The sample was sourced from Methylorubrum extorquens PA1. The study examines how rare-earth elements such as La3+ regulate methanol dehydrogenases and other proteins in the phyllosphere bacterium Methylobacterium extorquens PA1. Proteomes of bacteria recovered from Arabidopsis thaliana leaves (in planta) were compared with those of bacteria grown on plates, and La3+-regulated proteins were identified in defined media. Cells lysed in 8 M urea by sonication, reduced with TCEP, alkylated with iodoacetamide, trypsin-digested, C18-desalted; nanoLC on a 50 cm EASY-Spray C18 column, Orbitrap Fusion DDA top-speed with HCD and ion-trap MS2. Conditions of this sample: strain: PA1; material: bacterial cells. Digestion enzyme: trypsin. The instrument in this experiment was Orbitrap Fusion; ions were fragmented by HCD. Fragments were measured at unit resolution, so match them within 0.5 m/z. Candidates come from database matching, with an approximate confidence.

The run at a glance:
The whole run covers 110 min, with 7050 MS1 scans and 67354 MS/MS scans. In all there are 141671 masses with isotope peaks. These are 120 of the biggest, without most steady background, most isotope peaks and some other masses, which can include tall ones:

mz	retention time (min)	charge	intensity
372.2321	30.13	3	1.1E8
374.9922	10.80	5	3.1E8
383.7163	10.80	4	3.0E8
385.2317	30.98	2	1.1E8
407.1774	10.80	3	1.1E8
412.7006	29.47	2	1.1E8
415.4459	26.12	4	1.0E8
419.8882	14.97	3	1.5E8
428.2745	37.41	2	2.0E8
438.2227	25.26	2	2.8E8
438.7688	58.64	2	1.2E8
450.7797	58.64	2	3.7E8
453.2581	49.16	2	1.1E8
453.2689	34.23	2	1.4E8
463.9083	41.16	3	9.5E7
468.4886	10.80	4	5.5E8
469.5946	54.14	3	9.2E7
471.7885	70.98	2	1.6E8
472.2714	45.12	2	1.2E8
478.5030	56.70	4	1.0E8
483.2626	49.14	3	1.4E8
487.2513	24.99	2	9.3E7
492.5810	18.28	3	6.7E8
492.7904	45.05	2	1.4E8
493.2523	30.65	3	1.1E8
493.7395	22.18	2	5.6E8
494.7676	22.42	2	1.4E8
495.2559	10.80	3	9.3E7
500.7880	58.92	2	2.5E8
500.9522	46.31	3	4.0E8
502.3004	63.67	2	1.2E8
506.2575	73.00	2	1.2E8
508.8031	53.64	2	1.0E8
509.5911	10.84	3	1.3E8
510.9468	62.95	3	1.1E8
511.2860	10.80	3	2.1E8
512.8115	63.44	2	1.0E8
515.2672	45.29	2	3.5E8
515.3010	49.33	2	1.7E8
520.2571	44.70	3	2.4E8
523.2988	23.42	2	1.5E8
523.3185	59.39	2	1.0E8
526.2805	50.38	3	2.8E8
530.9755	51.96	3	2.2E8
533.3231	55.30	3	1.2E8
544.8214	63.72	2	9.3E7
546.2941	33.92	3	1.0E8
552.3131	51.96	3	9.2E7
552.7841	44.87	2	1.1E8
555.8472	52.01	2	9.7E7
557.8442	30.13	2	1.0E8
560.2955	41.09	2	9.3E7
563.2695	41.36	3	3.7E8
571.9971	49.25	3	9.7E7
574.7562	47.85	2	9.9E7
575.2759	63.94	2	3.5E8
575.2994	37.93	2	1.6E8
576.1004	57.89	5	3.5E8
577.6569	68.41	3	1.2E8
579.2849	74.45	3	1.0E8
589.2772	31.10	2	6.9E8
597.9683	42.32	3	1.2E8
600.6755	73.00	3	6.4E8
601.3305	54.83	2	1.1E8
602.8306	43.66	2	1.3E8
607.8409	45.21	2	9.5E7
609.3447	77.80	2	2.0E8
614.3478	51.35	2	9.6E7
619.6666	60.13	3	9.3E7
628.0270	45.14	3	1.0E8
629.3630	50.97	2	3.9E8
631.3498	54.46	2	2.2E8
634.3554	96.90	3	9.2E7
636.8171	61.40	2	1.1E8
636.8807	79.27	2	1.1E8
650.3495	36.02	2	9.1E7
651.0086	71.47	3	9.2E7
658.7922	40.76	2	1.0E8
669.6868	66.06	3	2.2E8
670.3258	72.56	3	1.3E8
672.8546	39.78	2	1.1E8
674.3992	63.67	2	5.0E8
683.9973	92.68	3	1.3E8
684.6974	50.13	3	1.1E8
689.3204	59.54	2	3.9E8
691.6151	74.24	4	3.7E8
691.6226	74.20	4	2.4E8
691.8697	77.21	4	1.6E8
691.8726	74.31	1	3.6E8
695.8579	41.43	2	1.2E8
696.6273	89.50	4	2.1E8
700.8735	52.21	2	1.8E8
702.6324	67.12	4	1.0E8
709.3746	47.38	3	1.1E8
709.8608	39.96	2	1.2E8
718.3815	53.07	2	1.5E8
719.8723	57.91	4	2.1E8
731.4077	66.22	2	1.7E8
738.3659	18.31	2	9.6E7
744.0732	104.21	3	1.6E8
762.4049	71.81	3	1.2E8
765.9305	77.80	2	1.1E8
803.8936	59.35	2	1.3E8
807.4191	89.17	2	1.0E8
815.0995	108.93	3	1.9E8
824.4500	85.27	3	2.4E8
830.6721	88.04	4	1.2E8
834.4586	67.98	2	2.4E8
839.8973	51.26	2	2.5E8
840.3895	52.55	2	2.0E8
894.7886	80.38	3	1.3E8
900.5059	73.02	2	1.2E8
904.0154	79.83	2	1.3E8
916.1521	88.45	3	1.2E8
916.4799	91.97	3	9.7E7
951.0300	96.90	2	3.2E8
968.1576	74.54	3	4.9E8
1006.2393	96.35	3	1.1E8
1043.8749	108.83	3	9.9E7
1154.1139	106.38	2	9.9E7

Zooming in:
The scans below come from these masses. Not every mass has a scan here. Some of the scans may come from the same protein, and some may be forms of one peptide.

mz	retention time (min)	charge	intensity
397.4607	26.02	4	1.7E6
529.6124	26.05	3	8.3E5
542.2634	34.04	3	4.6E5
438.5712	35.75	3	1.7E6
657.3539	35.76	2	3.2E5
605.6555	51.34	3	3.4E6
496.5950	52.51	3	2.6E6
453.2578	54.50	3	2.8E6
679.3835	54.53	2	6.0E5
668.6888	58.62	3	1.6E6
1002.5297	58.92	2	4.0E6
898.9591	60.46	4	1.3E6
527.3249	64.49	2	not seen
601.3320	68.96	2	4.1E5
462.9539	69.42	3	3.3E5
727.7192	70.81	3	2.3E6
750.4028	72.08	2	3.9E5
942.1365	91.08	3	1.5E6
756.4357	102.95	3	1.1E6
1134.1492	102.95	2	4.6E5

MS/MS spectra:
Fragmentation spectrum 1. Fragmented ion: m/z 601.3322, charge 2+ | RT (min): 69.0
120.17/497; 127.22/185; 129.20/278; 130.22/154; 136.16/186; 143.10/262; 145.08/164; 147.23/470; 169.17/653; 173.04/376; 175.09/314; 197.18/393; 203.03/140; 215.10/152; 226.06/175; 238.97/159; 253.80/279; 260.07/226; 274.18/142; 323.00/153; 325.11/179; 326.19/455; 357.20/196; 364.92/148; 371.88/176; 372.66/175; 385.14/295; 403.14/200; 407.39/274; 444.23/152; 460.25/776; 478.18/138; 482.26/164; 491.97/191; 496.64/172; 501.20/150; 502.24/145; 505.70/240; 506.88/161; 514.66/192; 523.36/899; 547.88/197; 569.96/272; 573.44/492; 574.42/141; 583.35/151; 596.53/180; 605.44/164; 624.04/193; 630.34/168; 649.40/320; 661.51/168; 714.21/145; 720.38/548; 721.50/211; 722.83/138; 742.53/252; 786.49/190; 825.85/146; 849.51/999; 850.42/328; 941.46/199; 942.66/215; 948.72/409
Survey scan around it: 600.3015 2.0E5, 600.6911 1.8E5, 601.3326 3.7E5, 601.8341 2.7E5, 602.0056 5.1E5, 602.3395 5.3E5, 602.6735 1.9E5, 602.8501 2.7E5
Sequence: VGPVEFLGEVR
Confidence: confident, 99%
Protein: Protein translocase subunit SecE (secE, B7KN24, Methylorubrum extorquens)
Peaks accounted for: immonium F = 120.17, a2 = 129.20, y1 = 175.09, a3 = 226.06, y2 = 274.18, y3 = 403.14, y4 = 460.25, b5 = 482.26, y9^2+ = 523.36, y5 = 573.44, y5 13C = 574.42, y6 = 720.38, y6 13C = 721.50, b7 = 742.53, y7 = 849.51, y7 13C = 850.42, y8 = 948.72

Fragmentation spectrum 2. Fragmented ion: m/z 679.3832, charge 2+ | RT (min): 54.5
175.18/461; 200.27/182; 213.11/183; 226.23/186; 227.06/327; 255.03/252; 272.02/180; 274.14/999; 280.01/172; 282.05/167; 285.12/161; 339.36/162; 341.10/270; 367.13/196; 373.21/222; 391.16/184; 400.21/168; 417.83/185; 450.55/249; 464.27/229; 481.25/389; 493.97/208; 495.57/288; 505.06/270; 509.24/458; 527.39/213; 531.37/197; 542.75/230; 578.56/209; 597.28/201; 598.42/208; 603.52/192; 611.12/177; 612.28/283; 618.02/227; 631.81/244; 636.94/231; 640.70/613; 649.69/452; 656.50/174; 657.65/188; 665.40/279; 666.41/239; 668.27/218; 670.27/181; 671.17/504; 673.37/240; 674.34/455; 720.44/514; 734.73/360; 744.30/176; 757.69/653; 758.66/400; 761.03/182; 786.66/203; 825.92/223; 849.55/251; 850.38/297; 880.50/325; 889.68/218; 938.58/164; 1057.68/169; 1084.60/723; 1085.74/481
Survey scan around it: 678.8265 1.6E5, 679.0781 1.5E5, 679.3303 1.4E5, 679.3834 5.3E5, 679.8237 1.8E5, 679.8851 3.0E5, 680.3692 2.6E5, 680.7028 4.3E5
Against scan 1, the neutral mass is about 156.10 Da heavier. The peaks in common include that scan's y1, y2, y6 and y7.
Sequence: RVGPVEFLGEVR
Confidence: fairly confident, 90%
Protein: Protein translocase subunit SecE (secE, B7KN24, Methylorubrum extorquens)
Peaks accounted for: y1 = 175.18, y2 = 274.14, a3 = 285.12, b5 = 509.24, p-H2O^2+ = 670.27, y6 = 720.44, y7 = 849.55, b8-H2O = 880.50, b9-NH3 = 938.58, b10 = 1084.60, b10 13C = 1085.74

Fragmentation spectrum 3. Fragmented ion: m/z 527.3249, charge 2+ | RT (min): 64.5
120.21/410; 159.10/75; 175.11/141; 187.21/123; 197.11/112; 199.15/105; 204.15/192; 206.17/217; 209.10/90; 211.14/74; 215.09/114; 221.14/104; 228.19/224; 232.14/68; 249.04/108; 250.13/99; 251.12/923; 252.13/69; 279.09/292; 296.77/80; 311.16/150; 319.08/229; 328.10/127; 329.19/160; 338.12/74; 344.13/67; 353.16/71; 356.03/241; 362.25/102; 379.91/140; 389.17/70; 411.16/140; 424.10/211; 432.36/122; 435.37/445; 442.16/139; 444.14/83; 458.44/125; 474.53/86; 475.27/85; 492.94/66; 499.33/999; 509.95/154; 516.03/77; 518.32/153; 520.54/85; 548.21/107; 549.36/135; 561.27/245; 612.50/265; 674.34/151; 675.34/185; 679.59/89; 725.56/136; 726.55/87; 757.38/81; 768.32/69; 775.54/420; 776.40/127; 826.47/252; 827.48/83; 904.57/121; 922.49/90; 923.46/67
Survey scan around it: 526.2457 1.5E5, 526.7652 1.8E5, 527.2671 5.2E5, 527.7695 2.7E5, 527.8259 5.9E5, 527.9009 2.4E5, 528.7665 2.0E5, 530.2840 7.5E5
Sequence: LNTLLPGLGR
Confidence: confident, 99%
Protein: a variant or close relative of Dihydropteroate synthase (BK022_03730, A0A1S1P916, Methylorubrum extorquens)
Peaks accounted for: y1 = 175.11, b2-NH3 = 211.14, y2-NH3 = 215.09, b2 = 228.19, y2 = 232.14, b3-H2O = 311.16, b3 = 329.19, b4 = 442.16, y5 = 499.33, p-H2O^2+ = 518.32, y6 = 612.50, y7 = 725.56, y8 = 826.47, y8 13C = 827.48

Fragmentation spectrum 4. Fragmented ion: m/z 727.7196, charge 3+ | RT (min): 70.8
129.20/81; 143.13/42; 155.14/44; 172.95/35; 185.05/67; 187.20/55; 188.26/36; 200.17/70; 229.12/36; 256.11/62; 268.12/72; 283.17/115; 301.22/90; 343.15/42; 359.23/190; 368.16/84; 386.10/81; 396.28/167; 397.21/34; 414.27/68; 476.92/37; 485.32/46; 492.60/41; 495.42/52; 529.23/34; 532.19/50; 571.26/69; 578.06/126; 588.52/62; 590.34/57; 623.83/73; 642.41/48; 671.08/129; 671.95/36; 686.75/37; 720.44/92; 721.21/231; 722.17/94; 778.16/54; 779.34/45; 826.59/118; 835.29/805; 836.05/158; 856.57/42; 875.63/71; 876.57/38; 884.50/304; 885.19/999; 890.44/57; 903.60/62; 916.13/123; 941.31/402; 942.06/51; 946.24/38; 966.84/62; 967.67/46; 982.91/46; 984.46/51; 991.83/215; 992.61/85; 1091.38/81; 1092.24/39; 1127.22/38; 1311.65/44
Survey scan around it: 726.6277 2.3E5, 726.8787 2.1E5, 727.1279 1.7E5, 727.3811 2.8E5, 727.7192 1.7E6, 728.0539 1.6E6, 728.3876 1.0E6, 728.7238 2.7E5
Sequence: AGATLVNDVWGLQREPDIAR
Confidence: confident, 99%
Protein: Dihydropteroate synthase (BK022_03730, A0A1S1P916, Methylorubrum extorquens)
Peaks accounted for: b2 = 129.20, b3 = 200.17, b4-H2O = 283.17, b4 = 301.22, y3 = 359.23, b5-H2O = 396.28, b5-H2O 13C = 397.21, b5 = 414.27, b6-H2O = 495.42, y5 = 571.26, y10^2+ = 578.06, y11^2+ = 671.08, y12^2+ = 720.44, y13^2+ = 778.16, y14^2+ = 835.29, y7 = 856.57, y15^2+ = 884.50, y16^2+ = 941.31, y8 = 984.46, y17^2+ = 991.83

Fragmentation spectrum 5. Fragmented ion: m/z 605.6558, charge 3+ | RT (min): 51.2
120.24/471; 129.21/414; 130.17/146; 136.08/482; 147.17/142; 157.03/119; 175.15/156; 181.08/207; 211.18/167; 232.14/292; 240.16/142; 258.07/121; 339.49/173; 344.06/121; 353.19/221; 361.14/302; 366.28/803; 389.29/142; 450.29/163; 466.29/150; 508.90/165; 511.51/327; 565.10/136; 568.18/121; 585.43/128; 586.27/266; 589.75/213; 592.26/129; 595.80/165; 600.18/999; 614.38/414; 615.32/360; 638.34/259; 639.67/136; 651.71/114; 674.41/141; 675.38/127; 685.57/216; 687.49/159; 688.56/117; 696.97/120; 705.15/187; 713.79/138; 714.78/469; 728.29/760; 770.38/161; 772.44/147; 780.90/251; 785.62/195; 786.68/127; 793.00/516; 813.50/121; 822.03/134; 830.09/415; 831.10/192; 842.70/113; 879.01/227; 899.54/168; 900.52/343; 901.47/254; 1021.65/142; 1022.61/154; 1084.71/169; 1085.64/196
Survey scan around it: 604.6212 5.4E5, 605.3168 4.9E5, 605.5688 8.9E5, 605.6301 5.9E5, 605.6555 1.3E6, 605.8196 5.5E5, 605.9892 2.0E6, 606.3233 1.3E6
Sequence: RVGPVEFLGEVRDEGR
Confidence: confident, 99%
Protein: Protein translocase subunit SecE (secE, B7KN24, Methylorubrum extorquens)
Peaks accounted for: immonium F = 120.24, y1-H2O or b3^2+ = 157.03, y1 = 175.15, y3^2+ = 181.08, y2 = 232.14, y3 = 361.14, y6^2+ = 366.28, y10^2+ = 589.75, b11^2+ = 592.26, b6 = 638.34, b13^2+ = 728.29, y15^2+ = 830.09, b10 = 1084.71

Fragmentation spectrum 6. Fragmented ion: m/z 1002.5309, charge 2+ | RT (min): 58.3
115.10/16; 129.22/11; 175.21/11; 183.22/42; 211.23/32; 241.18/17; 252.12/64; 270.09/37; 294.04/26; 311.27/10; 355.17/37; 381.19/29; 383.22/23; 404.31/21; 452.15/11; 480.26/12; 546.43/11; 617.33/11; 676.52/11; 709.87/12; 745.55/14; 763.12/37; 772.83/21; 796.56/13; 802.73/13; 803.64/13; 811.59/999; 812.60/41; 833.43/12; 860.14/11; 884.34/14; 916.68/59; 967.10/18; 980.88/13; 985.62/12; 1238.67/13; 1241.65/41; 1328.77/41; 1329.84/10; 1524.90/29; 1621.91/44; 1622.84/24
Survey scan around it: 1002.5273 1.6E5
Sequence: ATPLPPVSPAEQAQAAASAAR
Confidence: confident, 99%
Protein: proton-translocating NAD(P)(+) transhydrogenase (BK022_05940, A0A1S1P888, Methylorubrum extorquens)
Peaks accounted for: y1 = 175.21, b3-H2O = 252.12, b3 = 270.09, a4 = 355.17, b4 = 383.22, y4 = 404.31, y6 = 546.43, b7 = 676.52, y16^2+ = 763.12, y17^2+ = 811.59, y19^2+ = 916.68, y14 = 1328.77, y14 13C = 1329.84, y16 = 1524.90, y17 = 1621.91, y17 13C = 1622.84

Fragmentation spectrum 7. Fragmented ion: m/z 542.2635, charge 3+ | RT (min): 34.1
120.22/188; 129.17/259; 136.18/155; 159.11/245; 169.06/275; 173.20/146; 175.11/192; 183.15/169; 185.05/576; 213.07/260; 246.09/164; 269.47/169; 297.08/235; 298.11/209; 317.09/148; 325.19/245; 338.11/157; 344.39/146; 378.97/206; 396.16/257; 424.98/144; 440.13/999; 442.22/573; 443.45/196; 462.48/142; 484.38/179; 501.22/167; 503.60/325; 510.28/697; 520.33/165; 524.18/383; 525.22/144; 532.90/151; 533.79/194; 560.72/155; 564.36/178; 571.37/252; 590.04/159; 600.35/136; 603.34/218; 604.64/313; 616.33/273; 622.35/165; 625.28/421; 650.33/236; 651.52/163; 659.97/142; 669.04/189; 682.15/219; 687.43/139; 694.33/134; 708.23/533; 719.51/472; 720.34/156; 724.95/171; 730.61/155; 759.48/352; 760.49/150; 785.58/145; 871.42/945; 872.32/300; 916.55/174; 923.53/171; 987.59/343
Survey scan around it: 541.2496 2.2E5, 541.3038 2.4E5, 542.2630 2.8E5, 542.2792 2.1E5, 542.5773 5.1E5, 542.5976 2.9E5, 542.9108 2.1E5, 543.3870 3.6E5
Sequence: HSSGAPLSEGMEPVAR
Confidence: confident, 99%
Protein: Anti-sigma factor (KEC54_08030, A0AAX3WIY1, Methylorubrum extorquens)
Peaks accounted for: y3^2+ = 173.20, y1 = 175.11, b4^2+ = 185.05, y2 = 246.09, b5 = 440.13, y4 = 442.22, b10^2+ = 462.48, y5 = 571.37, b7 = 650.33, y7 = 759.48, y7 13C = 760.49, b10 = 923.53

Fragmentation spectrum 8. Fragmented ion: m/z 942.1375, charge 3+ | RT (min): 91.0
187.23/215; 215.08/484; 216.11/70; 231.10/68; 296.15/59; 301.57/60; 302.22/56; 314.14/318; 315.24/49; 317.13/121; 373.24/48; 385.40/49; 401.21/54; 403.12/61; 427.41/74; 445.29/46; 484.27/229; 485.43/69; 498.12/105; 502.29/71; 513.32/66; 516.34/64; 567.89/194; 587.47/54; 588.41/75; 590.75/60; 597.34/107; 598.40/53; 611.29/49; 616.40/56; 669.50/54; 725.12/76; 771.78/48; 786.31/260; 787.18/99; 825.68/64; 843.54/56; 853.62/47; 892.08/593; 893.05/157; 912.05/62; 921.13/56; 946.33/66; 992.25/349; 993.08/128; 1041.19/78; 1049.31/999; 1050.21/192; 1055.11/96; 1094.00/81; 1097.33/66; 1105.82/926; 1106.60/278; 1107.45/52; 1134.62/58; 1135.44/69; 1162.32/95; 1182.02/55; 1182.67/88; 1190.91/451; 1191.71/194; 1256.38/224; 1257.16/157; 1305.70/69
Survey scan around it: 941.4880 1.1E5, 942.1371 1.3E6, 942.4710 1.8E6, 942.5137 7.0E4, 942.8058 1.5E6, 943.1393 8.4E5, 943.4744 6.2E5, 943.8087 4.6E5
Sequence: TLVMGILNVTPDSFSDGGRFEGVDAAR
Confidence: confident, 99%
Protein: Dihydropteroate synthase (BK022_03730, A0A1S1P916, Methylorubrum extorquens)
Peaks accounted for: a2 = 187.23, b2 = 215.08, b3-H2O = 296.15, b3 = 314.14, y3 = 317.13, b4 = 445.29, b5-H2O = 484.27, b5-H2O 13C = 485.43, b5 = 502.29, y5-H2O = 513.32, y11^2+ = 567.89, y6 = 588.41, b6-H2O = 597.34, b6-H2O 13C = 598.40, y15^2+ = 786.31, y16^2+ = 843.54, y17^2+ = 892.08, y19^2+ = 992.25, y20^2+ = 1049.31, y21^2+ = 1105.82, y11 = 1134.62, y22^2+ = 1162.32, y23^2+ = 1190.91, y24^2+ = 1256.38, y25^2+ = 1305.70

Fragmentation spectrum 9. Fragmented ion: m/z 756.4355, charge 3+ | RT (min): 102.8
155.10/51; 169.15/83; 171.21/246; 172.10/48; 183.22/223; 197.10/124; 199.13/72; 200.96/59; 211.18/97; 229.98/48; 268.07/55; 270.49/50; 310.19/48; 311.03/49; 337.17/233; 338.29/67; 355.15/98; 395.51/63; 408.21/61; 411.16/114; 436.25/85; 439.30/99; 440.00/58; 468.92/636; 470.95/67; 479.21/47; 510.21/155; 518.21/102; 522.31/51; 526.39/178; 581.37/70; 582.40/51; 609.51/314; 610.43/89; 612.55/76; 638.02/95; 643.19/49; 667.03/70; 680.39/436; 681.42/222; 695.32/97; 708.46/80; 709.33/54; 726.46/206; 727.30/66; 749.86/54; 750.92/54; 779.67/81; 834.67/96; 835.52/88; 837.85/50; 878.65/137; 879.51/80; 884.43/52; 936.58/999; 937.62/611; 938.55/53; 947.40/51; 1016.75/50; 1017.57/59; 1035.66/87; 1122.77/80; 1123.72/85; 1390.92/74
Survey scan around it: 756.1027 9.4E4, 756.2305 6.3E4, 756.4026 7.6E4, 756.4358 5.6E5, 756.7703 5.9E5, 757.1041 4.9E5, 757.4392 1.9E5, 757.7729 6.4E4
Sequence: VVPVIEAVAPGLSVPISIDTYK
Confidence: confident, 99%
Protein: Dihydropteroate synthase (BK022_03730, A0A1S1P916, Methylorubrum extorquens)
Peaks accounted for: a2 = 171.21, b2 = 199.13, y2 = 310.19, y3 = 411.16, y8^2+ = 468.92, y4 = 526.39, a6 or y11-H2O^2+ = 609.51, y12-H2O^2+ = 638.02, y13^2+ = 695.32, y6 = 726.46, y6 13C = 727.30, a8 = 779.67, b9 = 878.65, b9 13C = 879.51, y8 = 936.58, y8 13C = 937.62, y9-H2O = 1017.57, y9 = 1035.66, y10 = 1122.77

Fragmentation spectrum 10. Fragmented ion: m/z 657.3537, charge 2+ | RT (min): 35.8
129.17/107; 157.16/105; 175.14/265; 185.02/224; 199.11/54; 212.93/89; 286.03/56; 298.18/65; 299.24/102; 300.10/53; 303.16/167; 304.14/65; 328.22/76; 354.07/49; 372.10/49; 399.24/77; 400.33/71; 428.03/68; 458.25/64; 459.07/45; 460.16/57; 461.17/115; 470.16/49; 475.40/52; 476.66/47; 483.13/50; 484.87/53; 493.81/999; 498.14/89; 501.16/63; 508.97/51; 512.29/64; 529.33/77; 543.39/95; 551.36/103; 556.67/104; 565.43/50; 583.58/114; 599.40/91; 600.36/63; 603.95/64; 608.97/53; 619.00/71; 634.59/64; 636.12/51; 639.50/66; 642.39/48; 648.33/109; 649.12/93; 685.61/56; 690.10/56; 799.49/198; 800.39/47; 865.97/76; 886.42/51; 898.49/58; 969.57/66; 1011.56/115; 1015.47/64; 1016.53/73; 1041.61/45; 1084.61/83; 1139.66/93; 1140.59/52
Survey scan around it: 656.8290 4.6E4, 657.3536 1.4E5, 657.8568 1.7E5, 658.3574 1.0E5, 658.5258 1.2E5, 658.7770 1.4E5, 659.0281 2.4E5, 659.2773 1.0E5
Sequence: VLDAVMRPEGAR
Confidence: confident, 98%
Protein: Dihydropteroate synthase (BK022_03730, A0A1S1P916, Methylorubrum extorquens)
Peaks accounted for: y1-H2O = 157.16, y1 = 175.14, y3 = 303.16, b3 = 328.22, b4 = 399.24, y8^2+ = 458.25, y9^2+ = 493.81, y5-NH3 = 512.29, y5 = 529.33, y10^2+ = 551.36, p-H2O^2+ = 648.33, y7-NH3 = 799.49, y7-NH3 13C = 800.39, y8-NH3 = 898.49, y9-NH3 = 969.57, b9 = 1011.56, y10-NH3 = 1084.61, b11 = 1139.66, b11 13C = 1140.59

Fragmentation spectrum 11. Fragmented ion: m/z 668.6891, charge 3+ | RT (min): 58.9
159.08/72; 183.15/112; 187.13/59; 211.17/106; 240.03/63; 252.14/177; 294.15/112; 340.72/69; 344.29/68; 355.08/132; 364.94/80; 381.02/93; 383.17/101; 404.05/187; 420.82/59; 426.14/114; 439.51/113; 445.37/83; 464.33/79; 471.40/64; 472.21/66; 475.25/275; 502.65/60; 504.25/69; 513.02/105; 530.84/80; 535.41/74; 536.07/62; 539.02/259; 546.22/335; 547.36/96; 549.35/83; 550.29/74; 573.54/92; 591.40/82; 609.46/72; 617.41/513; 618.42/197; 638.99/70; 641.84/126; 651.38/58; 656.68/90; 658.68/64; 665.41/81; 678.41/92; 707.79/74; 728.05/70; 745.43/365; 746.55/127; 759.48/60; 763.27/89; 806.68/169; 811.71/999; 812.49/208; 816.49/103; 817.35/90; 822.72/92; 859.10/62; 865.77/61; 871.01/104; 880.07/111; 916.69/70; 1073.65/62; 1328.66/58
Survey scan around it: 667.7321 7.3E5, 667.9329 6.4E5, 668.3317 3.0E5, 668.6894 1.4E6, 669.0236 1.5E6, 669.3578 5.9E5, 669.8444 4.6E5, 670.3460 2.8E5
The same neutral mass as scan 6, in a different charge state. Recurring here: scan 6's b4, y4, y6, y14, y17^2+ and y19^2+.
Sequence: ATPLPPVSPAEQAQAAASAAR
Confidence: confident, 99%
Protein: proton-translocating NAD(P)(+) transhydrogenase (BK022_05940, A0A1S1P888, Methylorubrum extorquens)
Peaks accounted for: y3^2+ = 159.08, b3-H2O = 252.14, b4 = 383.17, y4 = 404.05, y5 = 475.25, b11^2+ = 530.84, y6 = 546.22, y6 13C = 547.36, a6 = 549.35, y7 = 617.41, y7 13C = 618.42, y8 = 745.43, y8 13C = 746.55, y16^2+ or b8 = 763.27, y17^2+ = 811.71, y9 = 816.49, y18-H2O^2+ = 859.10, b19-H2O^2+ = 871.01, b19^2+ = 880.07, y19^2+ = 916.69, y11 = 1073.65, y14 = 1328.66

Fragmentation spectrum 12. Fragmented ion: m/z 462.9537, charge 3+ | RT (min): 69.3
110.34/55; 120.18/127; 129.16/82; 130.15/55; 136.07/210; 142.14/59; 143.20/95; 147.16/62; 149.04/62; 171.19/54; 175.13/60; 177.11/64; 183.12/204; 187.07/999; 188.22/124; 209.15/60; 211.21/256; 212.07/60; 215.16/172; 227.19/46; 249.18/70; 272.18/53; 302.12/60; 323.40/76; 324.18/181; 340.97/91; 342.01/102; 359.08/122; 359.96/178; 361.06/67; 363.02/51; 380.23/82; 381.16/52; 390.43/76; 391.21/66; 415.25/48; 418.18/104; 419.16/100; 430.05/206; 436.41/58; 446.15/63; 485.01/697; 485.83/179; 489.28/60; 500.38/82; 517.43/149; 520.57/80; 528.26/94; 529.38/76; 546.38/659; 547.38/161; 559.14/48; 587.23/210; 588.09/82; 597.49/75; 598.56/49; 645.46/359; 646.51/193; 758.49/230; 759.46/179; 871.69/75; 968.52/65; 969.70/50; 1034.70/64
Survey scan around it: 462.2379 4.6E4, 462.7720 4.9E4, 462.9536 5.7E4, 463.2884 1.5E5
Sequence: TLGFPLLVGVSRK
Confidence: confident, 99%
Protein: Dihydropteroate synthase (BK022_03730, A0A1S1P916, Methylorubrum extorquens)
Peaks accounted for: immonium F = 120.18, y1-H2O = 129.16, y1 = 147.16, a2 = 187.07, b2 = 215.16, b3 = 272.18, y6^2+ = 323.40, y7^2+ = 380.23, y8^2+ = 436.41, y9^2+ = 485.01, y4 = 489.28, y5-H2O = 528.26, y5 = 546.38, y5 13C = 547.38, y11^2+ = 587.23, y6 = 645.46, y6 13C = 646.51, y7 = 758.49, y8 = 871.69, y9 = 968.52, y9 13C = 969.70

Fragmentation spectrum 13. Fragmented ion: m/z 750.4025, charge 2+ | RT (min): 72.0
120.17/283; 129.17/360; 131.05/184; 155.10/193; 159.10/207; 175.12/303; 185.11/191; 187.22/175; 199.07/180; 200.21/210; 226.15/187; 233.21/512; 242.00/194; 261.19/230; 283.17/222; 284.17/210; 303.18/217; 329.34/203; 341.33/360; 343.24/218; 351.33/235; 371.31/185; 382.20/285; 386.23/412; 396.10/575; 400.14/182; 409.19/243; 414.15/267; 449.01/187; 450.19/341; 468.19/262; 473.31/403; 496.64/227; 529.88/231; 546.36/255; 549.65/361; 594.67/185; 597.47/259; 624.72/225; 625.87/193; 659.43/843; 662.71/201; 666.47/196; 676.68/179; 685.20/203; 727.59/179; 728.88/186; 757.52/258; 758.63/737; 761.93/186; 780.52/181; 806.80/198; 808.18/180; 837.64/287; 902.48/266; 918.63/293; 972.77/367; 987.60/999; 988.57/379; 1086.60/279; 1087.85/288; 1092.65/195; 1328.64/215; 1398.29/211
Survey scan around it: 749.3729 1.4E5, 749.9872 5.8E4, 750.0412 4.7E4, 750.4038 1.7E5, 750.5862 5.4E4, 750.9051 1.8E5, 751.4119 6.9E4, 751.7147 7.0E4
Against scan 4, this peptide measures about 681.35 Da lighter. Shared peaks include scan 4's b2, b3 and b5. Moved by the same mass: that scan's y7 to 175.12 (y1 here), y8 to 303.18 (y2 here).
Sequence: AGATLVNDVWGLQR
Confidence: confident, 99%
Protein: Dihydropteroate synthase (BK022_03730, A0A1S1P916, Methylorubrum extorquens)
Peaks accounted for: b2 = 129.17, immonium W = 159.10, y1 = 175.12, b3 = 200.21, b4-H2O = 283.17, y2 = 303.18, a5 = 386.23, b5 = 414.15, y4 = 473.31, y5 = 659.43, y6 = 758.63, y8 = 987.60, y8 13C = 988.57, y9 = 1086.60

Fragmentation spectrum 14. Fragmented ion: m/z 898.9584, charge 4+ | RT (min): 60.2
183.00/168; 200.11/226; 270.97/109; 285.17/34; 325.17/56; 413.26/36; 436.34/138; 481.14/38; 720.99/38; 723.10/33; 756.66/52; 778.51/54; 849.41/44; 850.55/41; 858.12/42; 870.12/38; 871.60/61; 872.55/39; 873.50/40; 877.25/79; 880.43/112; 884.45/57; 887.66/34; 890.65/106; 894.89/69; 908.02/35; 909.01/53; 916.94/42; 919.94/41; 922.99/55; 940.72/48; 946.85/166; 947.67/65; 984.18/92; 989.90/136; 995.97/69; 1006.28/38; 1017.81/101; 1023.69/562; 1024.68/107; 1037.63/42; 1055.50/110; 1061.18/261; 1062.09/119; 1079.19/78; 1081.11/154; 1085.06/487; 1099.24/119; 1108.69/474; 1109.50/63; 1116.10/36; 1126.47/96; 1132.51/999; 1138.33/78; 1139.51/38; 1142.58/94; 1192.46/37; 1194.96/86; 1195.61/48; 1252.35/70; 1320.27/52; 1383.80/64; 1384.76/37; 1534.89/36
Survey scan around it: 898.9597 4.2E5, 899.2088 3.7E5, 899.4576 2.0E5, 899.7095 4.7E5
Sequence: AQAAALTEAGAHILDIGGESTRPGHTPVPAAEEQAR
Confidence: fairly confident, 90%
Protein: Dihydropteroate synthase (BK022_03730, A0A1S1P916, Methylorubrum extorquens)
Peaks accounted for: b2-NH3 = 183.00, b2 = 200.11, b3 = 270.97, b4-NH3 = 325.17, b5 = 413.26, y8^2+ = 436.34, y8 = 871.60, y8 13C = 872.55, y25^3+ = 880.43, b10 = 884.45, y27^3+ = 922.99, y28^3+ = 946.85, b21^2+ or y29^3+ = 989.90, y31^3+ = 1061.18, y33^3+ = 1108.69, b23^2+ = 1116.10, y22^2+ = 1138.33, y23^2+ = 1194.96, y27^2+ = 1383.80

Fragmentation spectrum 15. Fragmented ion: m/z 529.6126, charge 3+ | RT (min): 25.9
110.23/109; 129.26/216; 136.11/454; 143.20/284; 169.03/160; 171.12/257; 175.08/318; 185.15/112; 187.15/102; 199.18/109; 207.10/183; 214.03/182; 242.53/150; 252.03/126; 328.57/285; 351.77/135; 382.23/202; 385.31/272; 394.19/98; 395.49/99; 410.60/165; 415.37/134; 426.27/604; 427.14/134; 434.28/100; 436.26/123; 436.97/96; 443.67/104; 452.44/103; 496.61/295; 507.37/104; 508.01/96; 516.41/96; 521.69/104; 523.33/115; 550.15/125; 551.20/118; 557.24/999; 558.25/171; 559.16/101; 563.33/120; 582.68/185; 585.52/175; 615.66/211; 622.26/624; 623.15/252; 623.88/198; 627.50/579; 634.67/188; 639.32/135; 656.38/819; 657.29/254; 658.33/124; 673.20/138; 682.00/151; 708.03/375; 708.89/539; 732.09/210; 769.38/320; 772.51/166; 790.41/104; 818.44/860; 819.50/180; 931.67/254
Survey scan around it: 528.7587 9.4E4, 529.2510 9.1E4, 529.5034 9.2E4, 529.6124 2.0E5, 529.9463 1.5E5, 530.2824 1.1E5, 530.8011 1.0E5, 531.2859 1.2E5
Sequence: VAADHGAPVIVMHNR
Confidence: confident, 99%
Protein: Dihydropteroate synthase (BK022_03730, A0A1S1P916, Methylorubrum extorquens)
Peaks accounted for: a2 = 143.20, b2 = 171.12, y1 = 175.08, y6^2+ = 385.31, y3 = 426.27, y3 13C = 427.14, y4 = 557.24, y4 13C = 558.25, b7 = 622.26, b7 13C = 623.15, y5-NH3 = 639.32, y5 = 656.38, y5 13C = 657.29, y13^2+ = 708.89, y6 = 769.38, b9 = 818.44, b9 13C = 819.50

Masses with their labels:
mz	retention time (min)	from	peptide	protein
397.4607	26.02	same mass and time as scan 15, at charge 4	VAADHGAPVIVMHNR	Dihydropteroate synthase (A0A1S1P916)
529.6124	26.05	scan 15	VAADHGAPVIVMHNR	Dihydropteroate synthase (A0A1S1P916)
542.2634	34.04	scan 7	HSSGAPLSEGMEPVAR	Anti-sigma factor (A0AAX3WIY1)
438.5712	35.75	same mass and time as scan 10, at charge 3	VLDAVMRPEGAR	Dihydropteroate synthase (A0A1S1P916)
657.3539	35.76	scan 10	VLDAVMRPEGAR	Dihydropteroate synthase (A0A1S1P916)
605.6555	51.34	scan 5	RVGPVEFLGEVRDEGR	secE
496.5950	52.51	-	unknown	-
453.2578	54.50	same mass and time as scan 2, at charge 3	RVGPVEFLGEVR	secE
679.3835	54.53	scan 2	RVGPVEFLGEVR	secE
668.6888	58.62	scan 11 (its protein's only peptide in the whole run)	ATPLPPVSPAEQAQAAASAAR	proton-translocating NAD(P)(+) transhydrogenase (A0A1S1P888) (rests on one peptide)
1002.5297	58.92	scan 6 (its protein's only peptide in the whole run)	ATPLPPVSPAEQAQAAASAAR	proton-translocating NAD(P)(+) transhydrogenase (A0A1S1P888) (rests on one peptide)
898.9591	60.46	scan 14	AQAAALTEAGAHILDIGGESTRPGHTPVPAAEEQAR	Dihydropteroate synthase (A0A1S1P916)
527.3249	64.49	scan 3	LNTLLPGLGR	a variant or close relative of Dihydropteroate synthase (A0A1S1P916)
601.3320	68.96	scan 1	VGPVEFLGEVR	secE
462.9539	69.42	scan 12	TLGFPLLVGVSRK	Dihydropteroate synthase (A0A1S1P916)
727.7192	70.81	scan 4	AGATLVNDVWGLQREPDIAR	Dihydropteroate synthase (A0A1S1P916)
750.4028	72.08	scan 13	AGATLVNDVWGLQR	Dihydropteroate synthase (A0A1S1P916)
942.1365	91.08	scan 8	TLVMGILNVTPDSFSDGGRFEGVDAAR	Dihydropteroate synthase (A0A1S1P916)
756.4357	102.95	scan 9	VVPVIEAVAPGLSVPISIDTYK	Dihydropteroate synthase (A0A1S1P916)
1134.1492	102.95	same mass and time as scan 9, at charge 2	VVPVIEAVAPGLSVPISIDTYK	Dihydropteroate synthase (A0A1S1P916)

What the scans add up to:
- Scans 1, 2 and 5: 3 peptides of Protein translocase subunit SecE (secE, B7KN24, Methylorubrum extorquens). These scans cover residues 64-79 of its 126 residues.
- Scans 3, 4, 8, 9, 10, 12, 13, 14 and 15: 9 peptides of Dihydropteroate synthase (BK022_03730, A0A1S1P916, Methylorubrum extorquens) or of its close relatives.